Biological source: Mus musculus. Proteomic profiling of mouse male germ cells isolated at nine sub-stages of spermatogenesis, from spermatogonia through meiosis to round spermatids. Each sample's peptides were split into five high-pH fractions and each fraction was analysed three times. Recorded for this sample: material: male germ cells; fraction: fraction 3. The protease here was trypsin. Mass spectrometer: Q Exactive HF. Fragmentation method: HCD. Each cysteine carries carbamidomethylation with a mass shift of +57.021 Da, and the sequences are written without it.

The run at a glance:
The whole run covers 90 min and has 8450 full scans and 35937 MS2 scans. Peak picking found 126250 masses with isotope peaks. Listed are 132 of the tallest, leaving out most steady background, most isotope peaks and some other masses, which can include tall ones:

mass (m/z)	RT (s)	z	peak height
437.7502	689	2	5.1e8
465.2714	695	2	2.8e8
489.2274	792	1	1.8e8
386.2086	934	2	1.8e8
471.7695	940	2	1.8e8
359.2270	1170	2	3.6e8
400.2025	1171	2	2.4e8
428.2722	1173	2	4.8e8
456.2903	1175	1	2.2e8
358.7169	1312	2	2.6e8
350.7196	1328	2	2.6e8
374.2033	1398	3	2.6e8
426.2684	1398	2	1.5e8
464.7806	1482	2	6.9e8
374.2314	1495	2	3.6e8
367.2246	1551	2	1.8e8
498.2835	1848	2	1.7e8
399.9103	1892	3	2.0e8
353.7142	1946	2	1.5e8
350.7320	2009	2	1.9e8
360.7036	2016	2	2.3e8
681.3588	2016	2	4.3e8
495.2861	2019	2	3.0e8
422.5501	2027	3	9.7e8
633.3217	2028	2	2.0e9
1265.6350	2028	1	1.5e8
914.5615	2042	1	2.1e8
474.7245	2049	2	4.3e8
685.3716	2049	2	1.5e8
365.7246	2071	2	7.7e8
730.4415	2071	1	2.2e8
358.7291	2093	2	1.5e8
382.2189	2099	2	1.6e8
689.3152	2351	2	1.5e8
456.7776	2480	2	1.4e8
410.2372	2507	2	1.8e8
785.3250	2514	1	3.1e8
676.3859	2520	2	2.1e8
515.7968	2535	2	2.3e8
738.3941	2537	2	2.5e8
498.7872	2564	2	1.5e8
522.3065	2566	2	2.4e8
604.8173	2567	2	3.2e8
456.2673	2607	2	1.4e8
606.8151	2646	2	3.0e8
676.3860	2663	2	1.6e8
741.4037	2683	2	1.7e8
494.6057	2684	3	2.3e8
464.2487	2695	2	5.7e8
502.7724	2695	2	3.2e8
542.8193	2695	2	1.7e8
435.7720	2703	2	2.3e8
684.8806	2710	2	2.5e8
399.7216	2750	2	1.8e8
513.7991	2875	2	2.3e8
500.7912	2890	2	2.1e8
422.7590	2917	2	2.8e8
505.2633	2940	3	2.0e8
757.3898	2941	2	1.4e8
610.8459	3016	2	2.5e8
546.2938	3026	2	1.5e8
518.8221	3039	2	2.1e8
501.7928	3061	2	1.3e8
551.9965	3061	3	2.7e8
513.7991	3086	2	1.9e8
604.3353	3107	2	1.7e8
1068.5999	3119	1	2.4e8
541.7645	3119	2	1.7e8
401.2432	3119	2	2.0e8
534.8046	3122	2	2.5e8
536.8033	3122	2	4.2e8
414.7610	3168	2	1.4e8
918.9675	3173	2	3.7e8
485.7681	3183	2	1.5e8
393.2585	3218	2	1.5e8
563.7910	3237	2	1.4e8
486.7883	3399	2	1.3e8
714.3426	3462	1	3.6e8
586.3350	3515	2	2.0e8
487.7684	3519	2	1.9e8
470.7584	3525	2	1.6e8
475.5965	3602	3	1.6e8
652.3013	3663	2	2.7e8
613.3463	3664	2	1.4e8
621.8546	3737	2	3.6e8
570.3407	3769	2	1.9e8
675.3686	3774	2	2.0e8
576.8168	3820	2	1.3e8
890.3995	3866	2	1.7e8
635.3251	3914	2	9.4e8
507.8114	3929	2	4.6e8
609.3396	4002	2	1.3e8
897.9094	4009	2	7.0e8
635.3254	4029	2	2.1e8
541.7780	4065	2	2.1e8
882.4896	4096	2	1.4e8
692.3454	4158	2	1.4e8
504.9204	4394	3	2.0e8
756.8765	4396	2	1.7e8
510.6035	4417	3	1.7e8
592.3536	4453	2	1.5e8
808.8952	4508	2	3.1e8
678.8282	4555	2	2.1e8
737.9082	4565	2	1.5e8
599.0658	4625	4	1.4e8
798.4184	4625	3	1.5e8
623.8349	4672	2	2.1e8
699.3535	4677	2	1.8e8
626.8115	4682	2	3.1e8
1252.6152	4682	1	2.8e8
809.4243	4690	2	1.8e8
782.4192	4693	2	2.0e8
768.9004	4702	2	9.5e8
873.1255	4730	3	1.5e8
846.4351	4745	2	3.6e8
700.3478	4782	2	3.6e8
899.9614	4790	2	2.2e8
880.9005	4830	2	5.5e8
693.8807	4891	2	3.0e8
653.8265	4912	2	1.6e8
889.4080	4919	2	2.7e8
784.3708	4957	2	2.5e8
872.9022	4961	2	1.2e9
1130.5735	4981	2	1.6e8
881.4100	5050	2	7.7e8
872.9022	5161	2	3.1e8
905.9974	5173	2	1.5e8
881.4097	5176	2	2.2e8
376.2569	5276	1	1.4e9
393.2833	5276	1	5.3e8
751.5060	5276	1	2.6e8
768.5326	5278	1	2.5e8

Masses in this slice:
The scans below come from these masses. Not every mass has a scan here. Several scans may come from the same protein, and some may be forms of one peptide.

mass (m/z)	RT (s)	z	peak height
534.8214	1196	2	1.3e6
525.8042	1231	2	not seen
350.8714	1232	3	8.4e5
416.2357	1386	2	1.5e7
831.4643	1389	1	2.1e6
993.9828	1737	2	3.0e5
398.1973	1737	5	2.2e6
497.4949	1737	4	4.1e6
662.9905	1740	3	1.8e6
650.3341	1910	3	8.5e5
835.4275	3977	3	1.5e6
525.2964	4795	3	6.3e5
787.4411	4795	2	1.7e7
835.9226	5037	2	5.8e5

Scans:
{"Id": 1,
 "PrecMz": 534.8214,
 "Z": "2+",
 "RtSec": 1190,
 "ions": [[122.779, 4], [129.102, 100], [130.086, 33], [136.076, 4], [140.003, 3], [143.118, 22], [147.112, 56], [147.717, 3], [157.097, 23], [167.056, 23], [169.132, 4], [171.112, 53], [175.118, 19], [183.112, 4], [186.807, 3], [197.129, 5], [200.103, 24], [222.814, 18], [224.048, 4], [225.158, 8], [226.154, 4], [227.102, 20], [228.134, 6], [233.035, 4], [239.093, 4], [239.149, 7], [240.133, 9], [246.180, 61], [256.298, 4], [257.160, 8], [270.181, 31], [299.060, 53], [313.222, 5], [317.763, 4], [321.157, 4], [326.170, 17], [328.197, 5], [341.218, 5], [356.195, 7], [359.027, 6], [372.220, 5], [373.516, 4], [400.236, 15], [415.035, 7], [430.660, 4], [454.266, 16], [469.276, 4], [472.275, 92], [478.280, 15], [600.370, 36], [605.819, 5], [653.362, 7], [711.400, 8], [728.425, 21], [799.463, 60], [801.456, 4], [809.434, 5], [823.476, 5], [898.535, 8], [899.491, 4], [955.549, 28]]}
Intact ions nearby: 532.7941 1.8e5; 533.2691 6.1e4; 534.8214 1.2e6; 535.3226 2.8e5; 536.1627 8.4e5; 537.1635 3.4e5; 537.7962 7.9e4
Peak annotations: y1-H2O+ at 129.102, y1-NH3+ at 130.086, a2+ at 143.118, y1+ at 147.112, internal-GV at 157.097, b2+ at 171.112, internal-AQ at 200.103, internal-KP at 226.154, internal-PE at 227.102, internal-GVA at 228.134, y2+ at 246.180, internal-QK at 257.160, b3+ at 270.181, a4+ at 313.222, internal-PEV at 326.170, internal-AQK at 328.197, b4+ at 341.218, y7++ at 400.236, y4-H2O+ at 454.266, b5+ at 469.276, y4+ at 472.275, y9++ at 478.280, y5+ at 600.370, y6-NH3+ at 711.400, y6+ at 728.425, y7+ at 799.463, y8+ at 898.535, y9+ at 955.549
Suggested sequence: IGVAQKPEVK
Chance of being right: 0.99

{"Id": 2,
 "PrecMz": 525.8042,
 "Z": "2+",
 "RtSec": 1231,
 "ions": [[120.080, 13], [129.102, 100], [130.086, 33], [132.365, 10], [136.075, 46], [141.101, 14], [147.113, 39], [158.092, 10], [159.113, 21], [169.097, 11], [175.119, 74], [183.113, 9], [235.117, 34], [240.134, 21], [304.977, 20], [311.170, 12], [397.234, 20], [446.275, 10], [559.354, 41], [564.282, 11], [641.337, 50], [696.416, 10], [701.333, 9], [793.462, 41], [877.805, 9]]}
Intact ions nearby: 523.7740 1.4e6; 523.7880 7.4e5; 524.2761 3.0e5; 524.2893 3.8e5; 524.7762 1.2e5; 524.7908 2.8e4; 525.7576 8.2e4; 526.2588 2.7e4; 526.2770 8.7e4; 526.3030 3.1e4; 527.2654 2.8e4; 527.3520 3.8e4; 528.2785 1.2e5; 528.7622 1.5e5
Peak annotations: y1-NH3+ at 158.092, y1+ at 175.119, b2-H2O+ at 240.134, y7++ at 397.234, y4+ at 446.275, y5+ at 559.354, y6+ at 696.416, y7+ at 793.462
Suggested sequence: KEPHISALR
Chance of being right: 0.99

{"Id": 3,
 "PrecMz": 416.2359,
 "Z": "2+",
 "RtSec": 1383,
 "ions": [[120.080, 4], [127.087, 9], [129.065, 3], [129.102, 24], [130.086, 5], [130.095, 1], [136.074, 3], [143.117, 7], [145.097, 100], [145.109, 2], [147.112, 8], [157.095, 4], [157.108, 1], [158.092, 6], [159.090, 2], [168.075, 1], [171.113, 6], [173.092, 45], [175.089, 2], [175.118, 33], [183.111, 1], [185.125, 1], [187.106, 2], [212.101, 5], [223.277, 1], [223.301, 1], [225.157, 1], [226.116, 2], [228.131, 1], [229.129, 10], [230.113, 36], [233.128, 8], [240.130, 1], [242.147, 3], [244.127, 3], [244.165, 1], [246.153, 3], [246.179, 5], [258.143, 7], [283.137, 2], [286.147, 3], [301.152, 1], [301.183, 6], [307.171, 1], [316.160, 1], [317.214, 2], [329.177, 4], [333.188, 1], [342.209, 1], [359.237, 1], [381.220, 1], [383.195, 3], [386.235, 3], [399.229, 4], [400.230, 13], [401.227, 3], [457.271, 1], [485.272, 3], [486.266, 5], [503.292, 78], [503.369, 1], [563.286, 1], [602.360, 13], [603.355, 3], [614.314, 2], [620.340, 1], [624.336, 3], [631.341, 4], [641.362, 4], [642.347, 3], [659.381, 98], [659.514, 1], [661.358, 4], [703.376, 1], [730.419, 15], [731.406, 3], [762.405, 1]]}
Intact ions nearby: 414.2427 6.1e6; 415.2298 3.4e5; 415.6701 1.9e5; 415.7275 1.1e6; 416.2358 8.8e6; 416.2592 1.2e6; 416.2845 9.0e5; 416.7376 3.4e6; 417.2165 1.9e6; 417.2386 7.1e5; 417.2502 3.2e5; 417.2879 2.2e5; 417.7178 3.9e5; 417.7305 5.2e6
Peak annotations: internal-AG at 129.065, internal-GV-CO at 129.102, internal-GL-CO at 143.117, a2+ at 145.097, internal-GV at 157.095, y1-H2O+ at 157.108, y1-NH3+ at 158.092, internal-GL at 171.113, b2+ at 173.092, y1+ at 175.118, internal-VS at 187.106, b3-H2O+ at 212.101, internal-GVS-H2O at 226.116, internal-AGV at 228.131, y2-NH3+ at 229.129, b3+ at 230.113, internal-GLA at 242.147, internal-GVS at 244.127, y2+ at 246.153, internal-SGL at 258.143, internal-GVSG at 301.152, a4+ at 301.183, b4+ at 329.177, y3-NH3+ at 342.209, y3+ at 359.237, y4-NH3+ at 399.229, y5-NH3+ at 486.266, y5+ at 503.292, y6+ at 602.360, y7+ at 659.381, y8+ at 730.419
Suggested sequence: TAGVSGLAR
Chance of being right: 0.99

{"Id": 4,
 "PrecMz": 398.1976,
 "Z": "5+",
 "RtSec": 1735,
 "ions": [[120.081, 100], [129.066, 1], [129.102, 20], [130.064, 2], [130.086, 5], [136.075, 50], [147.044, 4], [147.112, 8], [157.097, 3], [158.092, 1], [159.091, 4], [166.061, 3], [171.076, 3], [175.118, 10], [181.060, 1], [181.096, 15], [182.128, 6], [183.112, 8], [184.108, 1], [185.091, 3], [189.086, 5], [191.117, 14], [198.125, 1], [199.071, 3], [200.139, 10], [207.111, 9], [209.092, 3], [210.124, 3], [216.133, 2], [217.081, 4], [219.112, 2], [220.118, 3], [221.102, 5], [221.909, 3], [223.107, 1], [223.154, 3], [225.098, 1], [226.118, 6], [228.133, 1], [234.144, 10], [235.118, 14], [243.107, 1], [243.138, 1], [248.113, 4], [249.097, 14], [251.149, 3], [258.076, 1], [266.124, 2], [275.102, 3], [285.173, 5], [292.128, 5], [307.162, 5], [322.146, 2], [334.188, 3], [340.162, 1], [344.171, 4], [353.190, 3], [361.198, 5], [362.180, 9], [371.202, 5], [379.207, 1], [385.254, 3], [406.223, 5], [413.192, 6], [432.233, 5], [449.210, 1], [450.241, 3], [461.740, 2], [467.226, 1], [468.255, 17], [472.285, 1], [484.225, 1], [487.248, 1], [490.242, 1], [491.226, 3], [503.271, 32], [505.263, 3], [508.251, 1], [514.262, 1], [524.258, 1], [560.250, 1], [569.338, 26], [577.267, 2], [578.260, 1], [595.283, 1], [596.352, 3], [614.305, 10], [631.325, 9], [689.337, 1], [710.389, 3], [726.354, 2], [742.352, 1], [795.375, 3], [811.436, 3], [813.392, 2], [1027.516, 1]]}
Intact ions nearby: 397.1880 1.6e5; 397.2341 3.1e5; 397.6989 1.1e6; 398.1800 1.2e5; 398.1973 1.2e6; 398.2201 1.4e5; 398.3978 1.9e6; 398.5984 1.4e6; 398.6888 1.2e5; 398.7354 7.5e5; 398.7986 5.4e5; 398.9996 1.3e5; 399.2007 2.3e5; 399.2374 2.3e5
Peak annotations: imm(F) at 120.081, y1-H2O+ at 129.102, y1-NH3+ at 130.086, y1+ at 147.112, a2+ at 191.117, y2-H2O+ at 216.133, b2+ at 219.112, y4-NH3++ at 226.118, y2+ at 234.144, y3-H2O+ at 353.190, y3+ at 371.202, internal-QHI at 379.207, y7++ at 406.223, internal-FQH at 413.192, y4-H2O+ at 450.241, y8-H2O++ at 461.740, internal-HIES at 467.226, y4+ at 468.255, b4+ at 484.225, y9-H2O++ at 505.263, internal-QHIE at 508.251, y9++ at 514.262, y5+ at 596.352, y6+ at 710.389, b6+ at 726.354, b7-H2O+ at 795.375, y7+ at 811.436, b7+ at 813.392, y9+ at 1027.516
Suggested sequence: AFQHIESFSETNKPHSK
Chance of being right: 0.99

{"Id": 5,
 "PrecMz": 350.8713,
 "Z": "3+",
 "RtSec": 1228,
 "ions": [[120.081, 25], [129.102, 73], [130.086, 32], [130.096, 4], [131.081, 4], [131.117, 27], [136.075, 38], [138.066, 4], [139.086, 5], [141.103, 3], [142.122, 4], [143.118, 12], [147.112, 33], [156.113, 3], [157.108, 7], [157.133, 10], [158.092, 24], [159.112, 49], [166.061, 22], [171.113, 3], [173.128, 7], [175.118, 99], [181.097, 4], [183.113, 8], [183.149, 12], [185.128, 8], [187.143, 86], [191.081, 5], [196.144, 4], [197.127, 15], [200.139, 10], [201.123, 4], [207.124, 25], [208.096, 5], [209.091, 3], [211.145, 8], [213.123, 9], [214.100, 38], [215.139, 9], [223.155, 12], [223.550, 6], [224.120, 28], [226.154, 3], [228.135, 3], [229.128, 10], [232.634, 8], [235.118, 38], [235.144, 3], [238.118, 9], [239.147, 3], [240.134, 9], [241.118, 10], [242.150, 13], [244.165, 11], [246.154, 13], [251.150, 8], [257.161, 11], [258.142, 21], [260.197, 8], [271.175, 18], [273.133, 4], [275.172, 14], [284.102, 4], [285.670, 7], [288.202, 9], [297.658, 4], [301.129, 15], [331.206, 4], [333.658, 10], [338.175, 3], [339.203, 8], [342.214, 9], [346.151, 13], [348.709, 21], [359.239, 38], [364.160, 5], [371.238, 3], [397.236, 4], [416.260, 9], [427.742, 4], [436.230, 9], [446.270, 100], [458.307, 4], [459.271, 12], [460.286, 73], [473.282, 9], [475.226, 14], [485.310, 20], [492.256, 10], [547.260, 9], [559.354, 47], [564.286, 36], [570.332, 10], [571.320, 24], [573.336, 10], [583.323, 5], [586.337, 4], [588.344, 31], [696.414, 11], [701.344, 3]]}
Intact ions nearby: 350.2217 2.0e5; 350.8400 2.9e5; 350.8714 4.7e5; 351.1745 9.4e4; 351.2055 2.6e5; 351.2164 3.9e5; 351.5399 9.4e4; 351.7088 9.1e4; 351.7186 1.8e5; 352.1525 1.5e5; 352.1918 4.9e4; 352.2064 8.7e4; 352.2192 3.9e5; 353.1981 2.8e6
The same neutral mass as scan 2, at another charge and at about the same time. The peaks in common include that scan's y1+, y4+, y5+, y6+ and y7++.
Peak annotations: y1-H2O+ at 157.108, y1-NH3+ at 158.092, y1+ at 175.118, b4-NH3++ at 238.118, b2-H2O+ at 240.134, b2-NH3+ at 241.118, b2+ at 258.142, y2-NH3+ at 271.175, y2+ at 288.202, y3-NH3+ at 342.214, internal-EPH-H2O at 346.151, y6++ at 348.709, y3+ at 359.239, internal-EPH at 364.160, y7++ at 397.236, y4+ at 446.270, b4-NH3+ at 475.226, b4+ at 492.256, y5+ at 559.354, y6+ at 696.414
Suggested sequence: KEPHISALR
Chance of being right: 0.99

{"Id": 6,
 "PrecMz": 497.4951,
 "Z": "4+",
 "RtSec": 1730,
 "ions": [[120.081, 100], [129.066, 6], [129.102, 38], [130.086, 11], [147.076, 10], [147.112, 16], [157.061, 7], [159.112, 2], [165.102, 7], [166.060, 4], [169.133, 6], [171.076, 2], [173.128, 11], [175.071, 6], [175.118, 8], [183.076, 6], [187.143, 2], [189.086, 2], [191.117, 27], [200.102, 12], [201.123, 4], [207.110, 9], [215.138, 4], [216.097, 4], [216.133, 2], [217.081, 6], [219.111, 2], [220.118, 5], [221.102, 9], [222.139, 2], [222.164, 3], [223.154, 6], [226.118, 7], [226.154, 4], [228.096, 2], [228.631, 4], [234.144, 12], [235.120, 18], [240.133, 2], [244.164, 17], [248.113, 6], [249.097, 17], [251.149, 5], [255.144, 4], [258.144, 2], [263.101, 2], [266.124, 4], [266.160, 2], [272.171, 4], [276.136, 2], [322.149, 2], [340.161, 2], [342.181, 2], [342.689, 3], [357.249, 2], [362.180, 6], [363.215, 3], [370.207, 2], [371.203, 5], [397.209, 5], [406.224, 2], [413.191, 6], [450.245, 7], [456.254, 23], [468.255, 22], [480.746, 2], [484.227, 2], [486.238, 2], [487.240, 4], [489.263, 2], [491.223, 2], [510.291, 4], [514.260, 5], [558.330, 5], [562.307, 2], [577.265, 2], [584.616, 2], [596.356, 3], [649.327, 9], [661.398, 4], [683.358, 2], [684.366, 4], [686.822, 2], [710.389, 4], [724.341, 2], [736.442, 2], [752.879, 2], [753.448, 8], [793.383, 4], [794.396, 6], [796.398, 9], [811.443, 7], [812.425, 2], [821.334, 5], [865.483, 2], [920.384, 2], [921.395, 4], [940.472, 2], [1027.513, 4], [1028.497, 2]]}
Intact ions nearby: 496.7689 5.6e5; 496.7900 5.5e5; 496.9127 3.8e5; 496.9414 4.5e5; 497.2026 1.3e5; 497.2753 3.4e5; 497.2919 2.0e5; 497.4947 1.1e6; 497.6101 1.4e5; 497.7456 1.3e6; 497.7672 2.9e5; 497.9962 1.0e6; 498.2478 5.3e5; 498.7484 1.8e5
Same neutral mass as scan 4, in a different charge state and at about the same time. Recurring here: that scan's y3+, y4+, y5+, y6+, y7+, y7++, y9+ and y9++.
Peak annotations: imm(F) at 120.081, y1-H2O+ at 129.102, y1-NH3+ at 130.086, y1+ at 147.112, a2+ at 191.117, y2-H2O+ at 216.133, b2+ at 219.111, y4-NH3++ at 226.118, y2+ at 234.144, internal-PHS at 322.149, internal-KPH at 363.215, y3+ at 371.203, y7++ at 406.224, internal-FQH at 413.191, y4-H2O+ at 450.245, y4+ at 468.255, b4+ at 484.227, y9++ at 514.260, y5+ at 596.356, y12-H2O++ at 686.822, y6+ at 710.389, y7+ at 811.443, y8+ at 940.472, y9+ at 1027.513
Suggested sequence: AFQHIESFSETNKPHSK
Chance of being right: 0.99

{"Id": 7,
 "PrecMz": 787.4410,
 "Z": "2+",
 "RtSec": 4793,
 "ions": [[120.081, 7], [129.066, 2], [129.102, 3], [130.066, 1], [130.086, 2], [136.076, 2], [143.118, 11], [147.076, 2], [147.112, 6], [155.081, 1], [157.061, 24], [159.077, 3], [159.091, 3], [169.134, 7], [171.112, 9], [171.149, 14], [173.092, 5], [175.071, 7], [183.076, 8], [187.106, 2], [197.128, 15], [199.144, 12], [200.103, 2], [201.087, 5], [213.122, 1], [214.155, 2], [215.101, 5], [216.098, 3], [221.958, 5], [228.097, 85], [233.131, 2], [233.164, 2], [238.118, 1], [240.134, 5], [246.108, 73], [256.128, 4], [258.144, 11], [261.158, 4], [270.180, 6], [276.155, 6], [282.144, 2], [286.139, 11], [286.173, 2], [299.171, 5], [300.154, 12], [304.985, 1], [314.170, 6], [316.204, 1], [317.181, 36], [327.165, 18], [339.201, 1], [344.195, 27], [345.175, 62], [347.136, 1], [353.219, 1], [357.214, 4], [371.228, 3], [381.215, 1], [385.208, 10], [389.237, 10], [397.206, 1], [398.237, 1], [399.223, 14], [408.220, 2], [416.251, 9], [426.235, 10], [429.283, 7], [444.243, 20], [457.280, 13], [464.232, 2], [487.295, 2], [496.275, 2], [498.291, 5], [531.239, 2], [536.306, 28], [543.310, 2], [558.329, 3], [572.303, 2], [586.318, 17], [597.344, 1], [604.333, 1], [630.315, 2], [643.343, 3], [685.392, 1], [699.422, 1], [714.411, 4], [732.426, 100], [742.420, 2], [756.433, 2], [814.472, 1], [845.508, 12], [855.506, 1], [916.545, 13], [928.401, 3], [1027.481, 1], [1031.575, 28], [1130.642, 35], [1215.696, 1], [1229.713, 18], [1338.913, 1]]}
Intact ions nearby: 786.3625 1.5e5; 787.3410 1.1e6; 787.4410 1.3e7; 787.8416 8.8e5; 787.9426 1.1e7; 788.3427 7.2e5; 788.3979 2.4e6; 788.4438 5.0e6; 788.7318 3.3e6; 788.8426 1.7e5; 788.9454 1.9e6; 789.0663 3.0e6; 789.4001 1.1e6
Peak annotations: imm(F) at 120.081, y1-H2O+ at 129.102, y1-NH3+ at 130.086, internal-AV-CO at 143.118, a2+ at 147.076, y1+ at 147.112, b2-H2O+ at 157.061, internal-SA at 159.077, internal-PV-CO at 169.134, internal-AV at 171.112, internal-VV-CO at 171.149, b2+ at 175.071, internal-VD-CO at 187.106, internal-PV at 197.128, internal-VV at 199.144, internal-VD at 215.101, b3-H2O+ at 228.097, internal-FL-CO at 233.164, b3+ at 246.108, y2-H2O+ at 258.144, internal-FL at 261.158, internal-AVV at 270.180, y2+ at 276.155, internal-VDA at 286.139, internal-DAI at 300.154, internal-VVD at 314.170, a4+ at 317.181, b4-H2O+ at 327.165, internal-PVF at 344.195, b4+ at 345.175, internal-SAVV at 357.214, y3-H2O+ at 371.228, internal-VVDA at 385.208, y3+ at 389.237, internal-DAIP at 397.206, internal-VDAI at 399.223, a5+ at 416.251, b5-H2O+ at 426.235, b5+ at 444.243, internal-IPVF at 457.280, y4+ at 536.306, b6+ at 543.310, internal-PVFLE at 586.318, y6-H2O+ at 714.411, y6+ at 732.426, y7+ at 845.508, y8+ at 916.545, y9+ at 1031.575, y10+ at 1130.642, y11+ at 1229.713
Suggested sequence: SSAVVVDAIPVFLEK
Chance of being right: 0.99
Further peaks fit a co-eluting peptide: M(ox)LPTIIADNAGYDSADLVAQLR, 3+, precursor 788.40. Ions: y4+ at 487.295, b6+ at 685.392, b7+ at 756.433, y7+ at 814.472

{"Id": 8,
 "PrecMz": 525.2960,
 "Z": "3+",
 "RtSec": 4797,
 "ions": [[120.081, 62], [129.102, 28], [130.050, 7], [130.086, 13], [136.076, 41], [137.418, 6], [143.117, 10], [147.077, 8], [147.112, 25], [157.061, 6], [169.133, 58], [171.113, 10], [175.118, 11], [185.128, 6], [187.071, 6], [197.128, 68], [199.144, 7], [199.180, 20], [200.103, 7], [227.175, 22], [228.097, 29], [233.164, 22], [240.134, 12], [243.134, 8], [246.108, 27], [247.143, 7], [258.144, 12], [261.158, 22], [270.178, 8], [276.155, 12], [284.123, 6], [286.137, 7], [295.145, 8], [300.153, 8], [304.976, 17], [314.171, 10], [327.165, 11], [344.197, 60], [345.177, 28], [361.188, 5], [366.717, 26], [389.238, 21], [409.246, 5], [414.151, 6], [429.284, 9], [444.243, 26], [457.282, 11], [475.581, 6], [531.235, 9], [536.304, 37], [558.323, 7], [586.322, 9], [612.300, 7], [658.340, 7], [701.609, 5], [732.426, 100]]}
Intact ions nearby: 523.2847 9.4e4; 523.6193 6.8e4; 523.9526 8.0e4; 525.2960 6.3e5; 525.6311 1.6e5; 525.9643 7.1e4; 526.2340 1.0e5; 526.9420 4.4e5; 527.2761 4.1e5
Same neutral mass as scan 7, at another charge and at about the same time. Recurring here: scan 7's b3+, b4+, b5+, y1+, y2+, y3+, y4+ and y6+.
Peak annotations: imm(F) at 120.081, y1-H2O+ at 129.102, y1-NH3+ at 130.086, internal-AV-CO at 143.117, a2+ at 147.077, y1+ at 147.112, b2-H2O+ at 157.061, internal-PV-CO at 169.133, internal-AV at 171.113, internal-AI at 185.128, internal-DA at 187.071, internal-PV at 197.128, internal-VV at 199.144, b3-H2O+ at 228.097, internal-FL-CO at 233.164, internal-LE at 243.134, b3+ at 246.108, internal-VF at 247.143, y2-H2O+ at 258.144, internal-FL at 261.158, internal-AVV at 270.178, y2+ at 276.155, internal-VDA at 286.137, internal-DAI at 300.153, internal-VVD at 314.171, b4-H2O+ at 327.165, internal-PVF at 344.197, b4+ at 345.177, y6++ at 366.717, y3+ at 389.238, b5+ at 444.243, internal-IPVF at 457.282, y4+ at 536.304, internal-PVFLE at 586.322, b7+ at 658.340, y6+ at 732.426
Suggested sequence: SSAVVVDAIPVFLEK
Chance of being right: 0.99

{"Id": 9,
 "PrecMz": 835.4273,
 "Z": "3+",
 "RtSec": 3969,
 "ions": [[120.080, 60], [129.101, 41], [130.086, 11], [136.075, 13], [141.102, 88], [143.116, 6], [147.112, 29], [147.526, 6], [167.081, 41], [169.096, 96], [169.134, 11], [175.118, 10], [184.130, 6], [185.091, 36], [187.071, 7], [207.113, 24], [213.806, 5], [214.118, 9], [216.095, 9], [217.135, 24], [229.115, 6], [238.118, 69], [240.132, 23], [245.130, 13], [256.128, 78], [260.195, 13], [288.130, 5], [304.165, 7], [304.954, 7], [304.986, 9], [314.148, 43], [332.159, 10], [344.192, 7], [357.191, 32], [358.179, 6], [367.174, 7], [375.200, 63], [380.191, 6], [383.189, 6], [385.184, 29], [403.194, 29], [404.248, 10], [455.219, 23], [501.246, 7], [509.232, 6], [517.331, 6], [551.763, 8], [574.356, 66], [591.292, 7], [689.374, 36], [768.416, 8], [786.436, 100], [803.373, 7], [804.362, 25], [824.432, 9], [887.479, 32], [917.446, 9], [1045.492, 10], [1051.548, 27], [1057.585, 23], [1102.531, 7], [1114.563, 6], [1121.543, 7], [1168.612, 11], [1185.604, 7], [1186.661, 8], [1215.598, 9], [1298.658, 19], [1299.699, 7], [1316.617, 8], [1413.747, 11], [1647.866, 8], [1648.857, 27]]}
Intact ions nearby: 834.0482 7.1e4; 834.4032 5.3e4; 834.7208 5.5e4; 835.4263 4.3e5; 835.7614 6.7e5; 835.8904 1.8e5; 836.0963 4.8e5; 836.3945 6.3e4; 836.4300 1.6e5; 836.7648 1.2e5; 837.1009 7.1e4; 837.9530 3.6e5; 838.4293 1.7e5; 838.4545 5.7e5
Peak annotations: imm(F) at 120.080, y1-H2O+ at 129.101, y1-NH3+ at 130.086, a2+ at 141.102, y1+ at 147.112, internal-PS-H2O at 167.081, b2+ at 169.096, internal-PS at 185.091, internal-SQ at 216.095, b3-H2O+ at 238.118, internal-PAA at 240.132, b3+ at 256.128, y2+ at 260.195, internal-PSF-H2O at 314.148, internal-PSF at 332.159, a4+ at 375.200, internal-PN(deam)GL at 383.189, b4-H2O+ at 385.184, b4+ at 403.194, y4+ at 404.248, internal-PAASQ at 455.219, y5+ at 517.331, y6+ at 574.356, y7+ at 689.374, y8-H2O+ at 768.416, y8+ at 786.436, y16++ at 824.432, y9+ at 887.479, y21++ at 1051.548, y11+ at 1057.585, y23++ at 1168.612, y14+ at 1413.747, y16+ at 1647.866
Suggested sequence: APSFPAASQPHDIQGITPN(deam)GLGSLK
Chance of being right: 0.99

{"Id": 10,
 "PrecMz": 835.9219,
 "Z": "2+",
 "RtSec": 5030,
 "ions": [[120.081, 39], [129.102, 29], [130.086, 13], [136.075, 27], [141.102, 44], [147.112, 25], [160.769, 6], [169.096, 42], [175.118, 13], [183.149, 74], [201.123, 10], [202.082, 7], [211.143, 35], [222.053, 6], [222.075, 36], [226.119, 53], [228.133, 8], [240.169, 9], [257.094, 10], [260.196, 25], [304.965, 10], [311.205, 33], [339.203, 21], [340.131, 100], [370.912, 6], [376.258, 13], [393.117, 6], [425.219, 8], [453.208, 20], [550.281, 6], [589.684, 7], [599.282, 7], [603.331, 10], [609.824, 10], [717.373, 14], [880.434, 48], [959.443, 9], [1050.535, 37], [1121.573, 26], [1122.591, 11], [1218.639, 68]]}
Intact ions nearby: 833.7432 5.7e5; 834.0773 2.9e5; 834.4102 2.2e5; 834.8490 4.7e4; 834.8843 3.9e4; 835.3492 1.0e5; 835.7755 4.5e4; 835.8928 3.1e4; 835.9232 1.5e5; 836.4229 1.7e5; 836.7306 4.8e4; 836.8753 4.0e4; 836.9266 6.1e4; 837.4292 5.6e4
Peak annotations: y1-H2O+ at 129.102, y1-NH3+ at 130.086, imm(Y) at 136.075, internal-PA-CO at 141.102, y1+ at 147.112, internal-PA at 169.096, internal-PL-CO at 183.149, internal-PL at 211.143, internal-PAG at 226.119, internal-NL at 228.133, y2+ at 260.196, internal-LPAG at 339.203, b3+ at 340.131, a4+ at 425.219, b4+ at 453.208, y5+ at 603.331, y11++ at 609.824, y6+ at 717.373, y7+ at 880.434, y9+ at 1050.535, y10+ at 1121.573, y11+ at 1218.639
Suggested sequence: (pyro)-QMPLPAGIYNLDDLK
Chance of being right: 0.99

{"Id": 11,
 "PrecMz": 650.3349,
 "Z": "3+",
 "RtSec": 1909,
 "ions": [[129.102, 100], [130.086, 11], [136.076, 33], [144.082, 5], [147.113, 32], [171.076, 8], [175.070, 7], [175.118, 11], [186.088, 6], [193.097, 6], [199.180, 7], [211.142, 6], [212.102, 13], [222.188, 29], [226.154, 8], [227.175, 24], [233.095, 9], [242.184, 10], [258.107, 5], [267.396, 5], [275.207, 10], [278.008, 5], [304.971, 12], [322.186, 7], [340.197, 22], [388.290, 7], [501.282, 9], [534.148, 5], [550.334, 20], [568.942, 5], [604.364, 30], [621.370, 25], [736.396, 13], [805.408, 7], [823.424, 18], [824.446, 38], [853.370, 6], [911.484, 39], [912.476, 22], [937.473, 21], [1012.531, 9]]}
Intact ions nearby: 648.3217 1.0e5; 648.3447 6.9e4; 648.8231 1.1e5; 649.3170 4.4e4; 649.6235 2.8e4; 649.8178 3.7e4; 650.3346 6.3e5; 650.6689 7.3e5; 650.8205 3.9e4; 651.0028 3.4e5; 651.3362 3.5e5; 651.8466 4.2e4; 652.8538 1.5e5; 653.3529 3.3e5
Peak annotations: y1-H2O+ at 129.102, y1-NH3+ at 130.086, imm(Y) at 136.076, y1+ at 147.113, internal-PL at 211.142, internal-PN at 212.102, b2+ at 226.154, internal-LK at 242.184, y2+ at 275.207, b3-H2O+ at 322.186, b3+ at 340.197, y3+ at 388.290, b5+ at 550.334, y5+ at 604.364, b6+ at 621.370, b7+ at 736.396, y15++ at 805.408, b8+ at 823.424, y7+ at 824.446, y8+ at 911.484, b9+ at 937.473, y9+ at 1012.531
Suggested sequence: KPNPLAN(deam)SNTSGYSELKK
Chance of being right: 0.95

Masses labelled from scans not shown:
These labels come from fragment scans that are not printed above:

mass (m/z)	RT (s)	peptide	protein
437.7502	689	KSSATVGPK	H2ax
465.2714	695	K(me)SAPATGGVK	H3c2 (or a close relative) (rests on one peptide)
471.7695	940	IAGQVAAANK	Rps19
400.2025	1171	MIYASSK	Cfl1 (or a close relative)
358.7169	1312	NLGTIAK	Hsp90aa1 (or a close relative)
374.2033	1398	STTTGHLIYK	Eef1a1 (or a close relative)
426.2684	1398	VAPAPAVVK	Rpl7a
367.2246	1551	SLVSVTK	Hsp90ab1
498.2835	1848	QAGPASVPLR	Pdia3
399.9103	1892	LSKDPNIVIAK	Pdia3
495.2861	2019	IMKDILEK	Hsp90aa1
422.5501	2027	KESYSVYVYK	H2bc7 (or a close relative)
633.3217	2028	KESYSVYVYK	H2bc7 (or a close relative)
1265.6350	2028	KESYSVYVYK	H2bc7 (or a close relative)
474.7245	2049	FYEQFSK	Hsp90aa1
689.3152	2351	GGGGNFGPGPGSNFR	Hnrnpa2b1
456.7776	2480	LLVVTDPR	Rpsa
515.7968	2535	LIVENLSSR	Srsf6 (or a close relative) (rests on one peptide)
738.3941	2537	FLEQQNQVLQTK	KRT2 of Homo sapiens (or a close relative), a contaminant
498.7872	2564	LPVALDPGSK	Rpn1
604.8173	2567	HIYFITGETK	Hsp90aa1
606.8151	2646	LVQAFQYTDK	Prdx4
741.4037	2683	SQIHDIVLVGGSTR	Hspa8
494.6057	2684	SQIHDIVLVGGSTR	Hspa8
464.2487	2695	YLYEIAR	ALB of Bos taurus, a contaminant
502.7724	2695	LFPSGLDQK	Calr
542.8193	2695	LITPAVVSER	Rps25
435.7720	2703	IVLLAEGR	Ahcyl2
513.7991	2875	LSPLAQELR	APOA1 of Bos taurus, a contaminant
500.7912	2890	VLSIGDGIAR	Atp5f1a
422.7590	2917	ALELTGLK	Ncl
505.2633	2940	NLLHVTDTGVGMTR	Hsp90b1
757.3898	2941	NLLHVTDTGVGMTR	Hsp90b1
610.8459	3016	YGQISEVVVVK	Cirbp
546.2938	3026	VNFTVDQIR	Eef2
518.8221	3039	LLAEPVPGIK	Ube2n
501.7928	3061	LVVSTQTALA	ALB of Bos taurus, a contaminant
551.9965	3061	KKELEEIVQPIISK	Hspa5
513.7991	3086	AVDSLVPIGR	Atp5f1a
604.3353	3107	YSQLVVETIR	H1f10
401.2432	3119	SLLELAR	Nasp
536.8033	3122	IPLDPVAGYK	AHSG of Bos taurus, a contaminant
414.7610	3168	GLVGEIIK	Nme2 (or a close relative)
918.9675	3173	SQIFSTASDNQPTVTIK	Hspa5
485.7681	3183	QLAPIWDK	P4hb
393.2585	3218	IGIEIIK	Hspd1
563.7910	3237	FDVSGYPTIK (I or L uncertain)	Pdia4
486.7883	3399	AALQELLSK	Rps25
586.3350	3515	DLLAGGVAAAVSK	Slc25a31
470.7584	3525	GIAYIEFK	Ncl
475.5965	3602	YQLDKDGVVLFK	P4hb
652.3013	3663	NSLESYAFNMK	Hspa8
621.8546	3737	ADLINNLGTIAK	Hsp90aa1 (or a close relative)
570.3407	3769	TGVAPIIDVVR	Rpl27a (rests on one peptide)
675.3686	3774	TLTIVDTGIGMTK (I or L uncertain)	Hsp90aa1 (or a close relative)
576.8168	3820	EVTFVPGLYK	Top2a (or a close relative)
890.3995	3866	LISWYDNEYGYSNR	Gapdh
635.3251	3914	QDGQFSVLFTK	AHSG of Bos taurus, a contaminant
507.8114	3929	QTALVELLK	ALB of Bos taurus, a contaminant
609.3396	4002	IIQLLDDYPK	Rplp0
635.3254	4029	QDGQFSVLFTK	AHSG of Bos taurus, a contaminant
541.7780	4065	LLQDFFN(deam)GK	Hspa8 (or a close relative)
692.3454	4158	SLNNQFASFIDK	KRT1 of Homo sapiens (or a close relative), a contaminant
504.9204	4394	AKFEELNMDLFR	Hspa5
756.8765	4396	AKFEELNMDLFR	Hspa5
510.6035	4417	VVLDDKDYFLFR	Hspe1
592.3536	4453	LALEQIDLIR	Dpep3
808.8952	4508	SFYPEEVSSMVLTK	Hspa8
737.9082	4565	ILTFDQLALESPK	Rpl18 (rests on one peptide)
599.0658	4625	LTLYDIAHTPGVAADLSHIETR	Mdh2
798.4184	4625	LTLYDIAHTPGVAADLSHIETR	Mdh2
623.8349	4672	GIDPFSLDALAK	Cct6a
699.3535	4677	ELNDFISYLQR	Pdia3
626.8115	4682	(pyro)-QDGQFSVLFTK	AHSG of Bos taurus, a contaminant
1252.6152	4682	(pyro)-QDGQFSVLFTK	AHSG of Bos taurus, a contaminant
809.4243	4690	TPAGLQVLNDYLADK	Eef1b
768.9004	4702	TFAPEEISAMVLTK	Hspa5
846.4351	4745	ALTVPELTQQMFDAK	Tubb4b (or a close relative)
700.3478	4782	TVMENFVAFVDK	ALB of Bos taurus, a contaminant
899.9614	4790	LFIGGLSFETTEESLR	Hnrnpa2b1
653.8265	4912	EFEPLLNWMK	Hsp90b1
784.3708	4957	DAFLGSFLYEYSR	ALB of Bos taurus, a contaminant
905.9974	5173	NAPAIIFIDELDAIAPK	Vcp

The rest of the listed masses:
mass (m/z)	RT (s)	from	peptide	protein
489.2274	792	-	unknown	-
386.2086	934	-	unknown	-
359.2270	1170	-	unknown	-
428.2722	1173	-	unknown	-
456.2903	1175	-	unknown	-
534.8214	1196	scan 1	IGVAQKPEVK	Hfm1
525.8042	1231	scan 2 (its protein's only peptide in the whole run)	KEPHISALR	Ogfod1 (rests on one peptide)
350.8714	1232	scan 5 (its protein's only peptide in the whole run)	KEPHISALR	Ogfod1 (rests on one peptide)
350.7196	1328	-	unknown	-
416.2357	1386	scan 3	TAGVSGLAR	Trip12
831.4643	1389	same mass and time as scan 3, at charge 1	TAGVSGLAR	Trip12
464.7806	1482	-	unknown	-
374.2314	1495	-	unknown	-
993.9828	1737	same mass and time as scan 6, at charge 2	AFQHIESFSETNKPHSK	Trip12
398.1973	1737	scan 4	AFQHIESFSETNKPHSK	Trip12
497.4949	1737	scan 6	AFQHIESFSETNKPHSK	Trip12
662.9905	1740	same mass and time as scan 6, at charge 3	AFQHIESFSETNKPHSK	Trip12
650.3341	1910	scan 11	KPNPLAN(deam)SNTSGYSELKK	Trip12
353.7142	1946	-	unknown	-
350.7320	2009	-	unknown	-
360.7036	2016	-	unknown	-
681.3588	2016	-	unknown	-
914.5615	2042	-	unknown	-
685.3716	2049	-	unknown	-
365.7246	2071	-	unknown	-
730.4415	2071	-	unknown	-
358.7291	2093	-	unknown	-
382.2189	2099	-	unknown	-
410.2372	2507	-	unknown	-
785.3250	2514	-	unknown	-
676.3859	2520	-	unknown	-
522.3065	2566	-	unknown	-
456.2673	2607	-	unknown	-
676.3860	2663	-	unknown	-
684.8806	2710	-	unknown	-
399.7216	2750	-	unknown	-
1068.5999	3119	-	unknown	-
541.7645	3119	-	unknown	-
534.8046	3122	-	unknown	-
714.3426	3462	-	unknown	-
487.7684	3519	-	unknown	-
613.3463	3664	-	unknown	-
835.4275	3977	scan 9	APSFPAASQPHDIQGITPN(deam)GLGSLK	Hfm1
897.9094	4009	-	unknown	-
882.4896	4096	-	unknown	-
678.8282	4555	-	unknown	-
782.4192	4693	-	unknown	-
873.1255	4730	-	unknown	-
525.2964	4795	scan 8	SSAVVVDAIPVFLEK	Trip12
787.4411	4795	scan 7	SSAVVVDAIPVFLEK	Trip12
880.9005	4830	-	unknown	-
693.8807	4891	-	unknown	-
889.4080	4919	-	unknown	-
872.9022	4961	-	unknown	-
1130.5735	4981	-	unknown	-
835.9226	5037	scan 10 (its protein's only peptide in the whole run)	(pyro)-QMPLPAGIYNLDDLK	Ercc2 (rests on one peptide)
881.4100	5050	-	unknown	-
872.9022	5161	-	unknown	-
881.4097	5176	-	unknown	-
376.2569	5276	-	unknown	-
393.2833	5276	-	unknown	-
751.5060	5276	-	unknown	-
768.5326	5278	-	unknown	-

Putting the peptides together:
- Scans 1 and 9: 2 peptides of Probable ATP-dependent DNA helicase HFM1 (Hfm1, D3Z4R1). These scans cover residues 237-261 and 1158-1167 of its 1434 residues.
- Scans 3, 4, 6, 7, 8 and 11: 4 peptides of E3 ubiquitin-protein ligase TRIP12 (Trip12, G5E870). These scans cover residues 94-110, 521-535, 832-849 and 1100-1108 of its 2025 residues.